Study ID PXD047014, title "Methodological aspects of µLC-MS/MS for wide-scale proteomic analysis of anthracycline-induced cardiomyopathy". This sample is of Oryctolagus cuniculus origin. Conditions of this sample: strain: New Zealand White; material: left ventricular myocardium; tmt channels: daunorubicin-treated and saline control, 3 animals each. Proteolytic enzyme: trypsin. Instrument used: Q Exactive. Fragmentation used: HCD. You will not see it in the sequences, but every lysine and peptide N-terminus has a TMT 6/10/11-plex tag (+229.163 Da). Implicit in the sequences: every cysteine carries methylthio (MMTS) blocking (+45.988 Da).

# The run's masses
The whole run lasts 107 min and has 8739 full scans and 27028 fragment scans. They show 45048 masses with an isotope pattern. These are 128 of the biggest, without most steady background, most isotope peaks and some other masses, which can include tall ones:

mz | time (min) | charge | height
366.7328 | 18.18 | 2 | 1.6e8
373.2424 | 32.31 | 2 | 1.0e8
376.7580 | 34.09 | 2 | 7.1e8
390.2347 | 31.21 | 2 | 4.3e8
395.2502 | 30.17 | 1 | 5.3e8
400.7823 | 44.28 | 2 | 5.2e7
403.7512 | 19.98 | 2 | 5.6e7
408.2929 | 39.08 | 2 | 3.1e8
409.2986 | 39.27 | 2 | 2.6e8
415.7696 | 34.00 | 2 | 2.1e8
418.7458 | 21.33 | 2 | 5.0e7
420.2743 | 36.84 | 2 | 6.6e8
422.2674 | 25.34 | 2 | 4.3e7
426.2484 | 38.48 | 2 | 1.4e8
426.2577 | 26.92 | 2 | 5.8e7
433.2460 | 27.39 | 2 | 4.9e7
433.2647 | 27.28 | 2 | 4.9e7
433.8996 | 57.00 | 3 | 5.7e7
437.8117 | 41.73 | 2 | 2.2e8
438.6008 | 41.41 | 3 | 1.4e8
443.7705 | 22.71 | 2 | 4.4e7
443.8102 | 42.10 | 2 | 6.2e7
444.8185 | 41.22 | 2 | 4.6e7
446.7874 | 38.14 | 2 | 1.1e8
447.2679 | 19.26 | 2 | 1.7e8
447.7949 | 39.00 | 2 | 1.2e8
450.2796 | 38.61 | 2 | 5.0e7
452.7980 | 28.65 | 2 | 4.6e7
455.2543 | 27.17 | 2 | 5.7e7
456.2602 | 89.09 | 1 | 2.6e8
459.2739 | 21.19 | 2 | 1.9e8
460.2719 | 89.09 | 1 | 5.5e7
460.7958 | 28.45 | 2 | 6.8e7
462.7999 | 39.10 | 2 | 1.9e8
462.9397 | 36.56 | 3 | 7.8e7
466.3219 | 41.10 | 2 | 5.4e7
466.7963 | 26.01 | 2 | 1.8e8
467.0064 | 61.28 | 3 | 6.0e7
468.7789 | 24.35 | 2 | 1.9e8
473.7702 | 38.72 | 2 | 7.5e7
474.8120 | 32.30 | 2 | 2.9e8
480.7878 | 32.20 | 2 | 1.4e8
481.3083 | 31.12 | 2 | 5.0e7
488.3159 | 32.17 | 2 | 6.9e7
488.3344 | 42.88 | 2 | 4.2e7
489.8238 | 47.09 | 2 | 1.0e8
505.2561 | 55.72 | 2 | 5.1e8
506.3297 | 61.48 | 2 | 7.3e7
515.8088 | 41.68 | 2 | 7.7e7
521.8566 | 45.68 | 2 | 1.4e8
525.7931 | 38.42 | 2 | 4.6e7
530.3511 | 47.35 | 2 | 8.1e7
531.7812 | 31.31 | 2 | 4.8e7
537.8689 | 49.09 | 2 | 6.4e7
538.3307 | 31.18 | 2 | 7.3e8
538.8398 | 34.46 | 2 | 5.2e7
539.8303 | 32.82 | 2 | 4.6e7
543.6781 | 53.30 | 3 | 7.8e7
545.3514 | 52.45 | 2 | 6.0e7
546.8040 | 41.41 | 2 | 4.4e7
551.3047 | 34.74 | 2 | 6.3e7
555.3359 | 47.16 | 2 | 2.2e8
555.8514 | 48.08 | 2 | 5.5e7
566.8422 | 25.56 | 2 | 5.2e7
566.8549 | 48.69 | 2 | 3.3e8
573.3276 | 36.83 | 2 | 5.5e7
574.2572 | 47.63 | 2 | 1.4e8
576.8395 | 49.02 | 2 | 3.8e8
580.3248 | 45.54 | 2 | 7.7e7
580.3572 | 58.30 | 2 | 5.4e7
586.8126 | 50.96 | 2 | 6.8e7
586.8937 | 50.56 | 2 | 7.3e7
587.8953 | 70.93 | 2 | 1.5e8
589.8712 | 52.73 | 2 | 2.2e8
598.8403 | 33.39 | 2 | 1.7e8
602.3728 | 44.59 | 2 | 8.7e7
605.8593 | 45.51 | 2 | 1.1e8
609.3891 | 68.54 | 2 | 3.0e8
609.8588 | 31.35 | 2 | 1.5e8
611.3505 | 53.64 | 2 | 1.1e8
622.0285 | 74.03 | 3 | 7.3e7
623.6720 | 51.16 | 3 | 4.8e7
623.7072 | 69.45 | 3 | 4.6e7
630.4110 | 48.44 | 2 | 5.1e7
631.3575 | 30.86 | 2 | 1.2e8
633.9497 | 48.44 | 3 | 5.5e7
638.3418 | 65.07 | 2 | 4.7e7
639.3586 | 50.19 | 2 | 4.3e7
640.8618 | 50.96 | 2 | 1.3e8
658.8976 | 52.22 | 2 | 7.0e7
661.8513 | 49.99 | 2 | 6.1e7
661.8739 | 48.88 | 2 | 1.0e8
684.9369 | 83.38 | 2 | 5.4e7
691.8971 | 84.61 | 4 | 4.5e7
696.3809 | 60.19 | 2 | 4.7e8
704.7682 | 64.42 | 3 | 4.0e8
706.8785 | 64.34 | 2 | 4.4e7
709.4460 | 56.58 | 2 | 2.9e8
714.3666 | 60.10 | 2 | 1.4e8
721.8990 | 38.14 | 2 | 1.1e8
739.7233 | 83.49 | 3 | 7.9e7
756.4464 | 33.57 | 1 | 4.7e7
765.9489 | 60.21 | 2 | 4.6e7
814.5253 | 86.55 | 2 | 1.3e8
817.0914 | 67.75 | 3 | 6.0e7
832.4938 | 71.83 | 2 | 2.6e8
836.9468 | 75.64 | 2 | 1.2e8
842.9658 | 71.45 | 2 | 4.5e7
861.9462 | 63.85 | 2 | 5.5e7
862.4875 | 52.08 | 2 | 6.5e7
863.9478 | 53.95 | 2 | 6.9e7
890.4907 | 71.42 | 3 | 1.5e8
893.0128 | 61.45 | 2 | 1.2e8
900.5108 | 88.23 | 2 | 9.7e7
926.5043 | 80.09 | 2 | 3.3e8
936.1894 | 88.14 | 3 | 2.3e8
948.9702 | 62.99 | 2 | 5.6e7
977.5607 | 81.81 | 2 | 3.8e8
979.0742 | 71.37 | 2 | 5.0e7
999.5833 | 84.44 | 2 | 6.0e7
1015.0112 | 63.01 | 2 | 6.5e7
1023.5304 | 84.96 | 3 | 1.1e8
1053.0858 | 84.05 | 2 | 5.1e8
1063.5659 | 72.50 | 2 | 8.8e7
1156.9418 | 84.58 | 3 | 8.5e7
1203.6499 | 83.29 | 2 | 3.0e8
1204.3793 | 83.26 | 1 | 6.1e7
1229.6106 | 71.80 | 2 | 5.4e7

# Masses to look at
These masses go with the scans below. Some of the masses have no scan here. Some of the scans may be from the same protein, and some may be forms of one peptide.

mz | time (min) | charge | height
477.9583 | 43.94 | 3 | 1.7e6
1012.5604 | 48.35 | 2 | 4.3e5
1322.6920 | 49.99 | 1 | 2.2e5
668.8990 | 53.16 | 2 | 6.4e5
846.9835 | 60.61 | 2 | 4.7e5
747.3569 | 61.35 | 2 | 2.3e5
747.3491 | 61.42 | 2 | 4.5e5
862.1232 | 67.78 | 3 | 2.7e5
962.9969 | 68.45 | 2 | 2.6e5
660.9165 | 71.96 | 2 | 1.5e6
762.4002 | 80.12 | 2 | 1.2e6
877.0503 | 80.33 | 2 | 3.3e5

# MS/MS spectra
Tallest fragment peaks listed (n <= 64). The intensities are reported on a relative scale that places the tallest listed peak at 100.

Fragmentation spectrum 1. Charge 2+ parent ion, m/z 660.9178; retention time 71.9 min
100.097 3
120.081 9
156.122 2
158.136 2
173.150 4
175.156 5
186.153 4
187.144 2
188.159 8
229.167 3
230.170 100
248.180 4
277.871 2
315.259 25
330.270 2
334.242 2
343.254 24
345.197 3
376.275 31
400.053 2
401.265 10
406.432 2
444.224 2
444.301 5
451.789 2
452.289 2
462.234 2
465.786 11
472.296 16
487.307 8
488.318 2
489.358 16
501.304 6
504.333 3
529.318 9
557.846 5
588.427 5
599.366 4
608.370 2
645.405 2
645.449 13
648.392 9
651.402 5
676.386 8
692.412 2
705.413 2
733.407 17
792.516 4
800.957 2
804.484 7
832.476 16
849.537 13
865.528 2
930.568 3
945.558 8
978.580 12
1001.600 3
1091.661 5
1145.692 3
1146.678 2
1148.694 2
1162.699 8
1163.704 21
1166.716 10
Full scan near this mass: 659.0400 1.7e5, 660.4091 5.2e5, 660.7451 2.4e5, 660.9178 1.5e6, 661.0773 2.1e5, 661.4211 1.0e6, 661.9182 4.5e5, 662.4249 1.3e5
Candidates:
1. IEGFGVLK, probability 99%
Fragment matches:
100.097 3 ?
120.081 9 F immonium
156.122 2 ?
158.136 2 ?
173.150 4 ?
175.156 5 ?
186.153 4 ?
187.144 2 ?
188.159 8 ?
229.167 3 ?
230.170 100 cleaved tag
248.180 4 ?
277.871 2 ?
315.259 25 a_1+
330.270 2 ?
334.242 2 ?
343.254 24 b_1+
345.197 3 ?
376.275 31 y_1+
400.053 2 ?
401.265 10 ?
406.432 2 ?
444.224 2 ?
444.301 5 a_2+
451.789 2 ?
452.289 2 ?
462.234 2 ?
465.786 11 ?
472.296 16 b_2+
487.307 8 ?
488.318 2 ?
489.358 16 y_2+
501.304 6 ?
504.333 3 ?
529.318 9 b_3+
557.846 5 ?
588.427 5 y_3+
599.366 4 ?
608.370 2 ?
645.405 2 ?
645.449 13 y_4+
648.392 9 a_4+
651.402 5 ?
676.386 8 b_4+
692.412 2 ?
705.413 2 a_5+
733.407 17 b_5+
792.516 4 y_5+
800.957 2 ?
804.484 7 a_6+
832.476 16 b_6+
849.537 13 y_6+
865.528 2 ?
930.568 3 ?
945.558 8 b_7+
978.580 12 y_7+
1001.600 3 ?
1091.661 5 ?
1145.692 3 ?
1146.678 2 ?
1148.694 2 ?
1162.699 8 ?
1163.704 21 ?
1166.716 10 ?
Likely interfering peptide: KVDEAITLFQK (3+), giving 504.33 (y_2+), 651.40 (y_3+), 865.53 (y_5+), 930.57 (b_4+), 1001.60 (b_5+)

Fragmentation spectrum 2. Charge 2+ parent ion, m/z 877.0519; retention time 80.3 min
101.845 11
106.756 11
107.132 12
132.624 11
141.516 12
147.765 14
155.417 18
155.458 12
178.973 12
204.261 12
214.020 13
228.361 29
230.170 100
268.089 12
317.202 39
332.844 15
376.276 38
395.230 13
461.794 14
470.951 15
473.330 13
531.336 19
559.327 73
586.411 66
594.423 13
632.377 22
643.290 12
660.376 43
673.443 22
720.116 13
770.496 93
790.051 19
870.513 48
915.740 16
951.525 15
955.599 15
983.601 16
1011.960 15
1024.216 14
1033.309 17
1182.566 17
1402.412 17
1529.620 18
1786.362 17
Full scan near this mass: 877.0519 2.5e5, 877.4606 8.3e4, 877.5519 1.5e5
Candidates:
1. SLETPLLPSPLK, probability 99%
Fragment matches:
101.845 11 ?
106.756 11 ?
107.132 12 ?
132.624 11 ?
141.516 12 ?
147.765 14 ?
155.417 18 ?
155.458 12 ?
178.973 12 ?
204.261 12 ?
214.020 13 ?
228.361 29 ?
230.170 100 cleaved tag
268.089 12 ?
317.202 39 b_1+
332.844 15 ?
376.276 38 y_1+
395.230 13 internal-LPSP
461.794 14 ?
470.951 15 ?
473.330 13 ?
531.336 19 a_3+
559.327 73 b_3+
586.411 66 y_3+
594.423 13 ?
632.377 22 a_4+
643.290 12 ?
660.376 43 b_4+
673.443 22 y_4+
720.116 13 ?
770.496 93 y_5+
790.051 19 ?
870.513 48 b_6+
915.740 16 ?
951.525 15 ?
955.599 15 a_7+
983.601 16 b_7+
1011.960 15 ?
1024.216 14 ?
1033.309 17 ?
1182.566 17 ?
1402.412 17 ?
1529.620 18 ?
1786.362 17 ?

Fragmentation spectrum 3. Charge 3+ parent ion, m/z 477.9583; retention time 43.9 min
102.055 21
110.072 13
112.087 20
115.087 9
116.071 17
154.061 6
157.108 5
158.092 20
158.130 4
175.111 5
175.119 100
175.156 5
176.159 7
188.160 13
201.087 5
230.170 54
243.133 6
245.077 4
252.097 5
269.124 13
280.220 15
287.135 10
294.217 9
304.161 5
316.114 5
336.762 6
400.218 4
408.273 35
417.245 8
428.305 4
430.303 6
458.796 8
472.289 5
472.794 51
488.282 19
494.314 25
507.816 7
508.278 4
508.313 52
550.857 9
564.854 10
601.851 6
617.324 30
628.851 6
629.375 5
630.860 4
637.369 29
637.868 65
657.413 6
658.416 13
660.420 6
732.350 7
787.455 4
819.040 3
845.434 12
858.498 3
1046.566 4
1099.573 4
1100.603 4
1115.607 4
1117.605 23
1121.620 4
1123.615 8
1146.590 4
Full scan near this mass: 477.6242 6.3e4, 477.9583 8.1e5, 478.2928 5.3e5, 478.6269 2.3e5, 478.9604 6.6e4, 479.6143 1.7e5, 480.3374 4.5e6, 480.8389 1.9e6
Candidates:
1. KLDEALER, probability 99%
Fragment matches:
102.055 21 E immonium
110.072 13 ?
112.087 20 R-NH3 immonium
115.087 9 ?
116.071 17 ?
154.061 6 ?
157.108 5 y_1-H2O+
158.092 20 y_1-NH3+
158.130 4 ?
175.111 5 ?
175.119 100 y_1+
175.156 5 ?
176.159 7 ?
188.160 13 ?
201.087 5 internal-EA
230.170 54 cleaved tag
243.133 6 internal-LE
245.077 4 internal-DE
252.097 5 ?
269.124 13 ?
280.220 15 ?
287.135 10 y_2-NH3+
294.217 9 b_1++
304.161 5 y_2+
316.114 5 internal-DEA
336.762 6 ?
400.218 4 y_3-NH3+
408.273 35 b_3++
417.245 8 y_3+
428.305 4 ?
430.303 6 ?
458.796 8 ?
472.289 5 ?
472.794 51 b_4++
488.282 19 y_4+
494.314 25 ?
507.816 7 ?
508.278 4 ?
508.313 52 b_5++
550.857 9 ?
564.854 10 b_6++
601.851 6 ?
617.324 30 y_5+
628.851 6 ?
629.375 5 b_7++
630.860 4 ?
637.369 29 ?
637.868 65 ?
657.413 6 ?
658.416 13 ?
660.420 6 ?
732.350 7 y_6+
787.455 4 ?
819.040 3 ?
845.434 12 y_7+
858.498 3 ?
1046.566 4 ?
1099.573 4 ?
1100.603 4 ?
1115.607 4 ?
1117.605 23 ?
1121.620 4 ?
1123.615 8 ?
1146.590 4 ?

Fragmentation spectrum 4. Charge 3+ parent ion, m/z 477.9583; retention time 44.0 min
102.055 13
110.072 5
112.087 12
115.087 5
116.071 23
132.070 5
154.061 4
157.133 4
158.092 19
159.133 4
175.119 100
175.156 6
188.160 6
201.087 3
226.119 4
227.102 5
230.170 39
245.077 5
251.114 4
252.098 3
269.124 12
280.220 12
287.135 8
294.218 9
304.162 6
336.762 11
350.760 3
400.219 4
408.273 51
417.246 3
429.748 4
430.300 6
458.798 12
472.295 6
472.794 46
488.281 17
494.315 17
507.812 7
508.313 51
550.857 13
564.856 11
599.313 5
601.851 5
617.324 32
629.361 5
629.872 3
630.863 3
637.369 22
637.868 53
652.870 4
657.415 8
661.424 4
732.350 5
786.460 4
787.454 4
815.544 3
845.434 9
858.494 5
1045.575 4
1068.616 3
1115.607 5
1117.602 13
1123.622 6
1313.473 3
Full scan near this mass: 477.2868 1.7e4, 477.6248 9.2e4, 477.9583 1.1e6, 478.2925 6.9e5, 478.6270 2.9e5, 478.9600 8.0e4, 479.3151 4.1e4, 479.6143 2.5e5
Same precursor as scan 3 and at about the same time. Shared peaks include that scan's b_6++, y_1+, y_2+, y_3+, y_4+, y_5+, y_6+ and y_7+.
Candidates:
1. KLDEALER, probability 99%
Fragment matches:
102.055 13 E immonium
110.072 5 ?
112.087 12 R-NH3 immonium
115.087 5 ?
116.071 23 ?
132.070 5 ?
154.061 4 ?
157.133 4 ?
158.092 19 y_1-NH3+
159.133 4 ?
175.119 100 y_1+
175.156 6 ?
188.160 6 ?
201.087 3 internal-EA
226.119 4 ?
227.102 5 ?
230.170 39 cleaved tag
245.077 5 internal-DE
251.114 4 ?
252.098 3 ?
269.124 12 ?
280.220 12 ?
287.135 8 y_2-NH3+
294.218 9 b_1++
304.162 6 y_2+
336.762 11 ?
350.760 3 b_2++
400.219 4 y_3-NH3+
408.273 51 b_3++
417.246 3 y_3+
429.748 4 ?
430.300 6 ?
458.798 12 ?
472.295 6 ?
472.794 46 b_4++
488.281 17 y_4+
494.315 17 ?
507.812 7 ?
508.313 51 b_5++
550.857 13 ?
564.856 11 b_6++
599.313 5 y_5-H2O+
601.851 5 ?
617.324 32 y_5+
629.361 5 ?
629.872 3 ?
630.863 3 ?
637.369 22 ?
637.868 53 ?
652.870 4 ?
657.415 8 ?
661.424 4 ?
732.350 5 y_6+
786.460 4 ?
787.454 4 ?
815.544 3 b_3+
845.434 9 y_7+
858.494 5 ?
1045.575 4 ?
1068.616 3 ?
1115.607 5 ?
1117.602 13 ?
1123.622 6 ?
1313.473 3 ?

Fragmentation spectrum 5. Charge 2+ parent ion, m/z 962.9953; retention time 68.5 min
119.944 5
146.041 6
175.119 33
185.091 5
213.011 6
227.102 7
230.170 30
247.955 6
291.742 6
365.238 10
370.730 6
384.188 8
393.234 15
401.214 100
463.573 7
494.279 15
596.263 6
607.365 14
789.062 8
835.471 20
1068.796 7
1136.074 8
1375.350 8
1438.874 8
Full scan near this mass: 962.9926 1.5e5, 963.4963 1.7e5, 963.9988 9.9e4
Candidates:
1. YTLIDYNISPDPER, probability 85%
Fragment matches:
119.944 5 ?
146.041 6 ?
175.119 33 y_1+
185.091 5 internal-SP
213.011 6 ?
227.102 7 internal-PE
230.170 30 cleaved tag
247.955 6 ?
291.742 6 ?
365.238 10 a_1+
370.730 6 ?
384.188 8 y_3-NH3+
393.234 15 b_1+
401.214 100 y_3+
463.573 7 ?
494.279 15 b_2+
596.263 6 y_5-NH3+
607.365 14 b_3+
789.062 8 ?
835.471 20 b_5+
1068.796 7 ?
1136.074 8 ?
1375.350 8 ?
1438.874 8 ?

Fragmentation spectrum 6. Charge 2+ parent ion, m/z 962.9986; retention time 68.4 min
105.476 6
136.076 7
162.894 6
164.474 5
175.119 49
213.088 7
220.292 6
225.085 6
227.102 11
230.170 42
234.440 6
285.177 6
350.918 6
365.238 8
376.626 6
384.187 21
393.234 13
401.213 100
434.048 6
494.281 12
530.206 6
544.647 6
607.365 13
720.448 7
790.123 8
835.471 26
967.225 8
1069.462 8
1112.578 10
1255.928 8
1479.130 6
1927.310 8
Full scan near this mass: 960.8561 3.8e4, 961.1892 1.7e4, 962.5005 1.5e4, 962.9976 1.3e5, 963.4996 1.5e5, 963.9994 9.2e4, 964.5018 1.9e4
The same precursor as scan 5 and at about the same time. The peaks in common include scan 5's b_1+, b_2+, b_3+, b_5+, y_1+ and y_3+.
Candidates:
1. YTLIDYNISPDPER, probability 99%
Fragment matches:
105.476 6 ?
136.076 7 Y immonium
162.894 6 ?
164.474 5 ?
175.119 49 y_1+
213.088 7 internal-PD
220.292 6 ?
225.085 6 ?
227.102 11 internal-PE
230.170 42 cleaved tag
234.440 6 ?
285.177 6 ?
350.918 6 ?
365.238 8 a_1+
376.626 6 ?
384.187 21 y_3-NH3+
393.234 13 b_1+
401.213 100 y_3+
434.048 6 ?
494.281 12 b_2+
530.206 6 ?
544.647 6 ?
607.365 13 b_3+
720.448 7 b_4+
790.123 8 ?
835.471 26 b_5+
967.225 8 ?
1069.462 8 ?
1112.578 10 b_7+
1255.928 8 ?
1479.130 6 ?
1927.310 8 ?

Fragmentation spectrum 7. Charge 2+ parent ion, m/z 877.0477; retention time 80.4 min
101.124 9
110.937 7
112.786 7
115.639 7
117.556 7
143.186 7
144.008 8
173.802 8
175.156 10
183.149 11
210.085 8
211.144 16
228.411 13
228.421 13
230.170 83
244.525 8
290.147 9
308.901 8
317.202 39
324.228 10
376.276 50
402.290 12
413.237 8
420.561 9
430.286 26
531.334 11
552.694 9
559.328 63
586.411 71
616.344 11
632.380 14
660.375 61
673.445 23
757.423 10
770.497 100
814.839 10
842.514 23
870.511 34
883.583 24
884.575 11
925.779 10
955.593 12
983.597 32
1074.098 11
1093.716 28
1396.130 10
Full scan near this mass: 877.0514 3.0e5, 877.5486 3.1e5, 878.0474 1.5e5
Same precursor as scan 2 and at about the same time. Shared peaks include that scan's b_3+, b_4+, b_6+, b_7+, y_1+, y_3+, y_4+ and y_5+.
Candidates:
1. SLETPLLPSPLK, probability 99%
Fragment matches:
101.124 9 ?
110.937 7 ?
112.786 7 ?
115.639 7 ?
117.556 7 ?
143.186 7 ?
144.008 8 ?
173.802 8 ?
175.156 10 ?
183.149 11 internal-PL-CO
210.085 8 ?
211.144 16 internal-PL
228.411 13 ?
228.421 13 ?
230.170 83 cleaved tag
244.525 8 ?
290.147 9 ?
308.901 8 ?
317.202 39 b_1+
324.228 10 internal-PLL
376.276 50 y_1+
402.290 12 a_2+
413.237 8 ?
420.561 9 ?
430.286 26 b_2+
531.334 11 a_3+
552.694 9 ?
559.328 63 b_3+
586.411 71 y_3+
616.344 11 ?
632.380 14 a_4+
660.375 61 b_4+
673.445 23 y_4+
757.423 10 b_5+
770.497 100 y_5+
814.839 10 ?
842.514 23 a_6+
870.511 34 b_6+
883.583 24 y_6+
884.575 11 ?
925.779 10 ?
955.593 12 ?
983.597 32 b_7+
1074.098 11 ?
1093.716 28 y_8+
1396.130 10 ?

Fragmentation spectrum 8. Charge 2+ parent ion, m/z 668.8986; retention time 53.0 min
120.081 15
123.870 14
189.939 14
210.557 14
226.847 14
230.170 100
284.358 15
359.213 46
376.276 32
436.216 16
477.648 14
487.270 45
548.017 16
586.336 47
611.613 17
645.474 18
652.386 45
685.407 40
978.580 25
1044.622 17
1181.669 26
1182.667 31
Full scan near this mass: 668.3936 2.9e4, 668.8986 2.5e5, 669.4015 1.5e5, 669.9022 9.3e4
Candidates:
1. EQVVFEK, probability 90%
Fragment matches:
120.081 15 F immonium
123.870 14 ?
189.939 14 ?
210.557 14 ?
226.847 14 ?
230.170 100 cleaved tag
284.358 15 ?
359.213 46 b_1+
376.276 32 y_1+
436.216 16 ?
477.648 14 ?
487.270 45 b_2+
548.017 16 ?
586.336 47 b_3+
611.613 17 ?
645.474 18 ?
652.386 45 y_3+
685.407 40 b_4+
978.580 25 y_6+
1044.622 17 ?
1181.669 26 ?
1182.667 31 ?

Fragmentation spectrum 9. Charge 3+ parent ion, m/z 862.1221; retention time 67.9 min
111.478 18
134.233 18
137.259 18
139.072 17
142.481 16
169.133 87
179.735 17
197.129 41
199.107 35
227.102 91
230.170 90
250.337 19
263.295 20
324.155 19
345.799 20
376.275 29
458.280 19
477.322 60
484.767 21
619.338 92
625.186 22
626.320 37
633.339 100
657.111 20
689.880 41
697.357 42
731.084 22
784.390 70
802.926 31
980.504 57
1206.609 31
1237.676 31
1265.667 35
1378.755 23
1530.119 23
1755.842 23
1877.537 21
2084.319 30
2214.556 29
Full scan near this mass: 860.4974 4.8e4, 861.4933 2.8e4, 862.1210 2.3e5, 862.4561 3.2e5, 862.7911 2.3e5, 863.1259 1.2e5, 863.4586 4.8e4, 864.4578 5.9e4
Candidates:
1. EVRPQEAPELPEPVSACTK, probability 99%
Fragment matches:
111.478 18 ?
134.233 18 ?
137.259 18 ?
139.072 17 ?
142.481 16 ?
169.133 87 internal-PV-CO
179.735 17 ?
197.129 41 internal-PV
199.107 35 internal-PE-CO
227.102 91 internal-PE
230.170 90 cleaved tag
250.337 19 ?
263.295 20 ?
324.155 19 internal-PEP
345.799 20 ?
376.275 29 y_1+
458.280 19 b_2+
477.322 60 y_2+
484.767 21 b_6++
619.338 92 ?
625.186 22 ?
626.320 37 y_3+
633.339 100 b_9++
657.111 20 ?
689.880 41 b_10++
697.357 42 y_4+
731.084 22 ?
784.390 70 y_5+
802.926 31 b_12++
980.504 57 y_7+
1206.609 31 y_9+
1237.676 31 a_9+
1265.667 35 b_9+
1378.755 23 b_10+
1530.119 23 ?
1755.842 23 ?
1877.537 21 ?
2084.319 30 ?
2214.556 29 ?

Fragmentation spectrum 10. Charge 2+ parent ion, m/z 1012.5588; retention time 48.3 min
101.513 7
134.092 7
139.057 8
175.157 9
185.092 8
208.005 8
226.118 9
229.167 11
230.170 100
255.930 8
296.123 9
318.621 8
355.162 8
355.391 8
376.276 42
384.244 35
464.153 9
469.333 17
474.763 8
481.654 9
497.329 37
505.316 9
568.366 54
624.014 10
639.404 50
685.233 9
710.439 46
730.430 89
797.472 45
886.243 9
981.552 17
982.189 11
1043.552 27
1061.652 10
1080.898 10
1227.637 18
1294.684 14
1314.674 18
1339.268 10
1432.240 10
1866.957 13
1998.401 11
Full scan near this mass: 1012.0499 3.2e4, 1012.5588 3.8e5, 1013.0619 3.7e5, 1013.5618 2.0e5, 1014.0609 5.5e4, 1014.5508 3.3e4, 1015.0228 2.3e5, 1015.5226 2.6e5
Candidates:
1. PGLAAASPSPSEPQEK, probability 99%
Fragment matches:
101.513 7 ?
134.092 7 ?
139.057 8 ?
175.157 9 ?
185.092 8 internal-SP
208.005 8 ?
226.118 9 internal-PQ
229.167 11 ?
230.170 100 cleaved tag
255.930 8 ?
296.123 9 ?
318.621 8 ?
355.162 8 internal-EPQ
355.391 8 ?
376.276 42 y_1+
384.244 35 b_2+
464.153 9 ?
469.333 17 a_3+
474.763 8 ?
481.654 9 ?
497.329 37 b_3+
505.316 9 y_2+
568.366 54 b_4+
624.014 10 ?
639.404 50 b_5+
685.233 9 ?
710.439 46 b_6+
730.430 89 y_4+
797.472 45 b_7+
886.243 9 ?
981.552 17 b_9+
982.189 11 ?
1043.552 27 y_7+
1061.652 10 ?
1080.898 10 ?
1227.637 18 y_9+
1294.684 14 b_12+
1314.674 18 y_10+
1339.268 10 ?
1432.240 10 ?
1866.957 13 ?
1998.401 11 ?

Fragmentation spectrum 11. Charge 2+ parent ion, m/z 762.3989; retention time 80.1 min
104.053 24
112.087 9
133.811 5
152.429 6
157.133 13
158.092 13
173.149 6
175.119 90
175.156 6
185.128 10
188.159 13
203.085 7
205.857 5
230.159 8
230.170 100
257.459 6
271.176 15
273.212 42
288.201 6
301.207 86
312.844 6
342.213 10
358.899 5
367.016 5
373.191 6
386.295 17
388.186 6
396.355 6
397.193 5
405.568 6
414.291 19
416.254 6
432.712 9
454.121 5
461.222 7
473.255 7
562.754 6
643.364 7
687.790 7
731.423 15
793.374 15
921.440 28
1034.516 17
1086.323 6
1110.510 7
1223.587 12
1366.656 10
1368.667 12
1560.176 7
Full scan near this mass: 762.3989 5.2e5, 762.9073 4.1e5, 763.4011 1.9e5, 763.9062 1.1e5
Candidates:
1. AICTEAGLMALR, probability 99%
Fragment matches:
104.053 24 M immonium
112.087 9 R-NH3 immonium
133.811 5 ?
152.429 6 ?
157.133 13 internal-AL-CO
158.092 13 y_1-NH3+
173.149 6 ?
175.119 90 y_1+
175.156 6 ?
185.128 10 internal-AL
188.159 13 ?
203.085 7 internal-MA
205.857 5 ?
230.159 8 ?
230.170 100 cleaved tag
257.459 6 ?
271.176 15 y_2-NH3+
273.212 42 a_1+
288.201 6 y_2+
301.207 86 b_1+
312.844 6 ?
342.213 10 y_3-NH3+
358.899 5 ?
367.016 5 ?
373.191 6 internal-AGLM
386.295 17 a_2+
388.186 6 ?
396.355 6 ?
397.193 5 ?
405.568 6 ?
414.291 19 b_2+
416.254 6 ?
432.712 9 ?
454.121 5 ?
461.222 7 ?
473.255 7 y_4-NH3+
562.754 6 ?
643.364 7 y_6-NH3+
687.790 7 ?
731.423 15 y_7+
793.374 15 b_5+
921.440 28 b_7+
1034.516 17 b_8+
1086.323 6 ?
1110.510 7 y_10+
1223.587 12 y_11+
1366.656 10 ?
1368.667 12 ?
1560.176 7 ?

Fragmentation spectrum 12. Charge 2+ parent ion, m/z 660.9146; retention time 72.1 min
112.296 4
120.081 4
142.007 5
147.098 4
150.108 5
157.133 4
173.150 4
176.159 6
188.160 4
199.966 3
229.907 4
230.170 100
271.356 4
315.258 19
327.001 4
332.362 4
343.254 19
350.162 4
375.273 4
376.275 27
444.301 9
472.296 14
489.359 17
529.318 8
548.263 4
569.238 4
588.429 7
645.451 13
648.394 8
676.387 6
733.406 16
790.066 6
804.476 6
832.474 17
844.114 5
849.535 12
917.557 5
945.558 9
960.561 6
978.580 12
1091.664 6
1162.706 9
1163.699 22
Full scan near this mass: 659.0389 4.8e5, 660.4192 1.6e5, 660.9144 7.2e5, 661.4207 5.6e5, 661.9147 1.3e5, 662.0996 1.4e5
The same precursor as scan 1 and at about the same time. Shared peaks include scan 1's b_6+, b_7+, y_1+, y_2+, y_3+, y_4+, y_6+ and y_7+.
Candidates:
1. IEGFGVLK, probability 90%
Fragment matches:
112.296 4 ?
120.081 4 F immonium
142.007 5 ?
147.098 4 ?
150.108 5 ?
157.133 4 ?
173.150 4 ?
176.159 6 ?
188.160 4 ?
199.966 3 ?
229.907 4 ?
230.170 100 cleaved tag
271.356 4 ?
315.258 19 a_1+
327.001 4 ?
332.362 4 ?
343.254 19 b_1+
350.162 4 ?
375.273 4 ?
376.275 27 y_1+
444.301 9 a_2+
472.296 14 b_2+
489.359 17 y_2+
529.318 8 b_3+
548.263 4 ?
569.238 4 ?
588.429 7 y_3+
645.451 13 y_4+
648.394 8 a_4+
676.387 6 b_4+
733.406 16 b_5+
790.066 6 ?
804.476 6 a_6+
832.474 17 b_6+
844.114 5 ?
849.535 12 y_6+
917.557 5 ?
945.558 9 b_7+
960.561 6 y_7-H2O+
978.580 12 y_7+
1091.664 6 ?
1162.706 9 ?
1163.699 22 ?

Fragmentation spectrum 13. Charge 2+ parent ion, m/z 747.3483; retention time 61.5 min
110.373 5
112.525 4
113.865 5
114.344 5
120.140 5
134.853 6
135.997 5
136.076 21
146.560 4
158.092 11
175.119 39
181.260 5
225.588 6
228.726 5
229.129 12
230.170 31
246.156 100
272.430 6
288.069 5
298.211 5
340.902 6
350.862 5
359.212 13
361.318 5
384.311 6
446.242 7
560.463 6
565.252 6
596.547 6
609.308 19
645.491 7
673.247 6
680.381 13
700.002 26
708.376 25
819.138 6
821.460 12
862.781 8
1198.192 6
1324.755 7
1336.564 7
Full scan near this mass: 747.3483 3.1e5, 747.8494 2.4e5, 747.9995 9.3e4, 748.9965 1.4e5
Candidates:
1. ESYVLCYDAR, probability 90%
Fragment matches:
110.373 5 ?
112.525 4 ?
113.865 5 ?
114.344 5 ?
120.140 5 ?
134.853 6 ?
135.997 5 ?
136.076 21 Y immonium
146.560 4 ?
158.092 11 y_1-NH3+
175.119 39 y_1+
181.260 5 ?
225.588 6 ?
228.726 5 ?
229.129 12 y_2-NH3+
230.170 31 cleaved tag
246.156 100 y_2+
272.430 6 ?
288.069 5 ?
298.211 5 ?
340.902 6 ?
350.862 5 ?
359.212 13 b_1+
361.318 5 ?
384.311 6 ?
446.242 7 b_2+
560.463 6 ?
565.252 6 ?
596.547 6 ?
609.308 19 b_3+
645.491 7 ?
673.247 6 y_5+
680.381 13 a_4+
700.002 26 ?
708.376 25 b_4+
819.138 6 ?
821.460 12 b_5+
862.781 8 ?
1198.192 6 ?
1324.755 7 ?
1336.564 7 ?

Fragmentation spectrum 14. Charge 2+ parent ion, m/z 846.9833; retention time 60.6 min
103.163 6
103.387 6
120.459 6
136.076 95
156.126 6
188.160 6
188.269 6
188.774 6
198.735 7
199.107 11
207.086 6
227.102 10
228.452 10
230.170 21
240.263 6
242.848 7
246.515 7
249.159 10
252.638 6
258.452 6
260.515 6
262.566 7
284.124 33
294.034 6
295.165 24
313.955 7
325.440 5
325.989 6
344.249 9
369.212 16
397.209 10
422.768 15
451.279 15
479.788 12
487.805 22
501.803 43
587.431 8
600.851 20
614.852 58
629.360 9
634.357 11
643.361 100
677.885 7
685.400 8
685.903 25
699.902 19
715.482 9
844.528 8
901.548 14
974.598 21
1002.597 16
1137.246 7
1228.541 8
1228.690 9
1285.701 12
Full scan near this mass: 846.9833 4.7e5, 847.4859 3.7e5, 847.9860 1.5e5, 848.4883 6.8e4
Candidates:
1. KQEGTPEGLYL, probability 99%
Fragment matches:
103.163 6 ?
103.387 6 ?
120.459 6 ?
136.076 95 Y immonium
156.126 6 ?
188.160 6 ?
188.269 6 ?
188.774 6 ?
198.735 7 ?
199.107 11 internal-TP
207.086 6 ?
227.102 10 internal-PE
228.452 10 ?
230.170 21 cleaved tag
240.263 6 ?
242.848 7 ?
246.515 7 ?
249.159 10 ?
252.638 6 ?
258.452 6 ?
260.515 6 ?
262.566 7 ?
284.124 33 internal-PEG
294.034 6 ?
295.165 24 y_2+
313.955 7 ?
325.440 5 ?
325.989 6 ?
344.249 9 ?
369.212 16 ?
397.209 10 internal-PEGL
422.768 15 ?
451.279 15 ?
479.788 12 ?
487.805 22 ?
501.803 43 b_5++
587.431 8 b_1+
600.851 20 ?
614.852 58 b_7++
629.360 9 ?
634.357 11 b_8-H2O++
643.361 100 b_8++
677.885 7 ?
685.400 8 ?
685.903 25 ?
699.902 19 b_9++
715.482 9 b_2+
844.528 8 b_3+
901.548 14 b_4+
974.598 21 a_5+
1002.597 16 b_5+
1137.246 7 ?
1228.541 8 ?
1228.690 9 b_7+
1285.701 12 b_8+

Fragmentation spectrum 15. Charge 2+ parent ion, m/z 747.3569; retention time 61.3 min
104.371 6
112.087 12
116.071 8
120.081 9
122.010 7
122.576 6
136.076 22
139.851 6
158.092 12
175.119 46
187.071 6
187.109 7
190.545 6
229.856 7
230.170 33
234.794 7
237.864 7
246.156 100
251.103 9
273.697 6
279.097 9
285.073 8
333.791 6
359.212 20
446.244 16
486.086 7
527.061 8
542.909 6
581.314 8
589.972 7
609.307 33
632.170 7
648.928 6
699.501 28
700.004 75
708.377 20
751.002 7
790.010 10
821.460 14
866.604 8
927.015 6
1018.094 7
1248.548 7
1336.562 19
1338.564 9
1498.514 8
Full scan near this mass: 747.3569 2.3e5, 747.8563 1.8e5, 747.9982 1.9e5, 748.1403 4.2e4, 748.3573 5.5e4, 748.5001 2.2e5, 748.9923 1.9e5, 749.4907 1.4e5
Same precursor as scan 13 and at about the same time. The peaks in common include scan 13's b_1+, b_2+, b_3+, b_4+, b_5+, y_1+ and y_2+.
Candidates:
1. ESYVLCYDAR, probability 99%
Fragment matches:
104.371 6 ?
112.087 12 R-NH3 immonium
116.071 8 ?
120.081 9 ?
122.010 7 ?
122.576 6 ?
136.076 22 Y immonium
139.851 6 ?
158.092 12 y_1-NH3+
175.119 46 y_1+
187.071 6 internal-DA
187.109 7 ?
190.545 6 ?
229.856 7 ?
230.170 33 cleaved tag
234.794 7 ?
237.864 7 ?
246.156 100 y_2+
251.103 9 internal-SY
273.697 6 ?
279.097 9 internal-YD
285.073 8 ?
333.791 6 ?
359.212 20 b_1+
446.244 16 b_2+
486.086 7 ?
527.061 8 ?
542.909 6 ?
581.314 8 a_3+
589.972 7 ?
609.307 33 b_3+
632.170 7 ?
648.928 6 ?
699.501 28 ?
700.004 75 ?
708.377 20 b_4+
751.002 7 ?
790.010 10 ?
821.460 14 b_5+
866.604 8 ?
927.015 6 ?
1018.094 7 ?
1248.548 7 b_8+
1336.562 19 ?
1338.564 9 ?
1498.514 8 ?

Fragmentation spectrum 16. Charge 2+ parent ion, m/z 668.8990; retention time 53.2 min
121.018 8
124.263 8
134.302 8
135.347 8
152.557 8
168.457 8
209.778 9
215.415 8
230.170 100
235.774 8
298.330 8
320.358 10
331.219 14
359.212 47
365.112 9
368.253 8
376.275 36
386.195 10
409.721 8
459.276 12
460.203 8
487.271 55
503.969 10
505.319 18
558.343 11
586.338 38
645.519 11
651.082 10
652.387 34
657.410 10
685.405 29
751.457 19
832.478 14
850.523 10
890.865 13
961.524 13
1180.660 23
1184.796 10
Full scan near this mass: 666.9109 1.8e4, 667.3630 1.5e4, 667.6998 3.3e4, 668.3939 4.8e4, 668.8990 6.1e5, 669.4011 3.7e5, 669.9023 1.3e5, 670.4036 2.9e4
Same precursor as scan 8 and at about the same time. The peaks in common include that scan's b_1+, b_2+, b_3+, b_4+, y_1+ and y_3+.
Candidates:
1. EQVVFEK, probability 99%
Fragment matches:
121.018 8 ?
124.263 8 ?
134.302 8 ?
135.347 8 ?
152.557 8 ?
168.457 8 ?
209.778 9 ?
215.415 8 ?
230.170 100 cleaved tag
235.774 8 ?
298.330 8 ?
320.358 10 ?
331.219 14 a_1+
359.212 47 b_1+
365.112 9 ?
368.253 8 ?
376.275 36 y_1+
386.195 10 ?
409.721 8 ?
459.276 12 a_2+
460.203 8 ?
487.271 55 b_2+
503.969 10 ?
505.319 18 y_2+
558.343 11 a_3+
586.338 38 b_3+
645.519 11 ?
651.082 10 ?
652.387 34 y_3+
657.410 10 a_4+
685.405 29 b_4+
751.457 19 y_4+
832.478 14 b_5+
850.523 10 y_5+
890.865 13 ?
961.524 13 b_6+
1180.660 23 ?
1184.796 10 ?

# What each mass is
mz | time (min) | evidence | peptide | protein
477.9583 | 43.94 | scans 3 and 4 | KLDEALER | DMD
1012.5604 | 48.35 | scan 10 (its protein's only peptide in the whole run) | PGLAAASPSPSEPQEK | COX17 (rests on one peptide)
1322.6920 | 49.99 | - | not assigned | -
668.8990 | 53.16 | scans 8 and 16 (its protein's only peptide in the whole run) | EQVVFEK | COPZ2 (rests on one peptide)
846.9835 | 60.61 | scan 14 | KQEGTPEGLYL | PSMC1
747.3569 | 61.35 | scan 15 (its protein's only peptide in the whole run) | ESYVLCYDAR | ENDOG (rests on one peptide)
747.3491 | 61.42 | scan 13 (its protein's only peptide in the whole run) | ESYVLCYDAR | ENDOG (rests on one peptide)
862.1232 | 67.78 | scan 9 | EVRPQEAPELPEPVSACTK | CMYA5
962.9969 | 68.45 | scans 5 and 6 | YTLIDYNISPDPER | CMYA5
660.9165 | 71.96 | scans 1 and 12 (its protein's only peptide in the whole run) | IEGFGVLK | PPP1R7 (rests on one peptide)
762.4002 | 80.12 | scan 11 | AICTEAGLMALR | PSMC1
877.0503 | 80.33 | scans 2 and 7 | SLETPLLPSPLK | CMYA5

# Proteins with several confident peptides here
- Scans 2, 5, 6, 7 and 9: 3 peptides of Cardiomyopathy associated 5 (CMYA5, A0A5F9D171). These scans cover residues 1529-1547, 2417-2428 and 2664-2677 of its 3683 residues.
- Scans 11 and 14: 2 peptides of 26S proteasome regulatory subunit 4 (PSMC1, G1SQL0). These scans cover residues 397-408 and 430-440 of its 440 residues.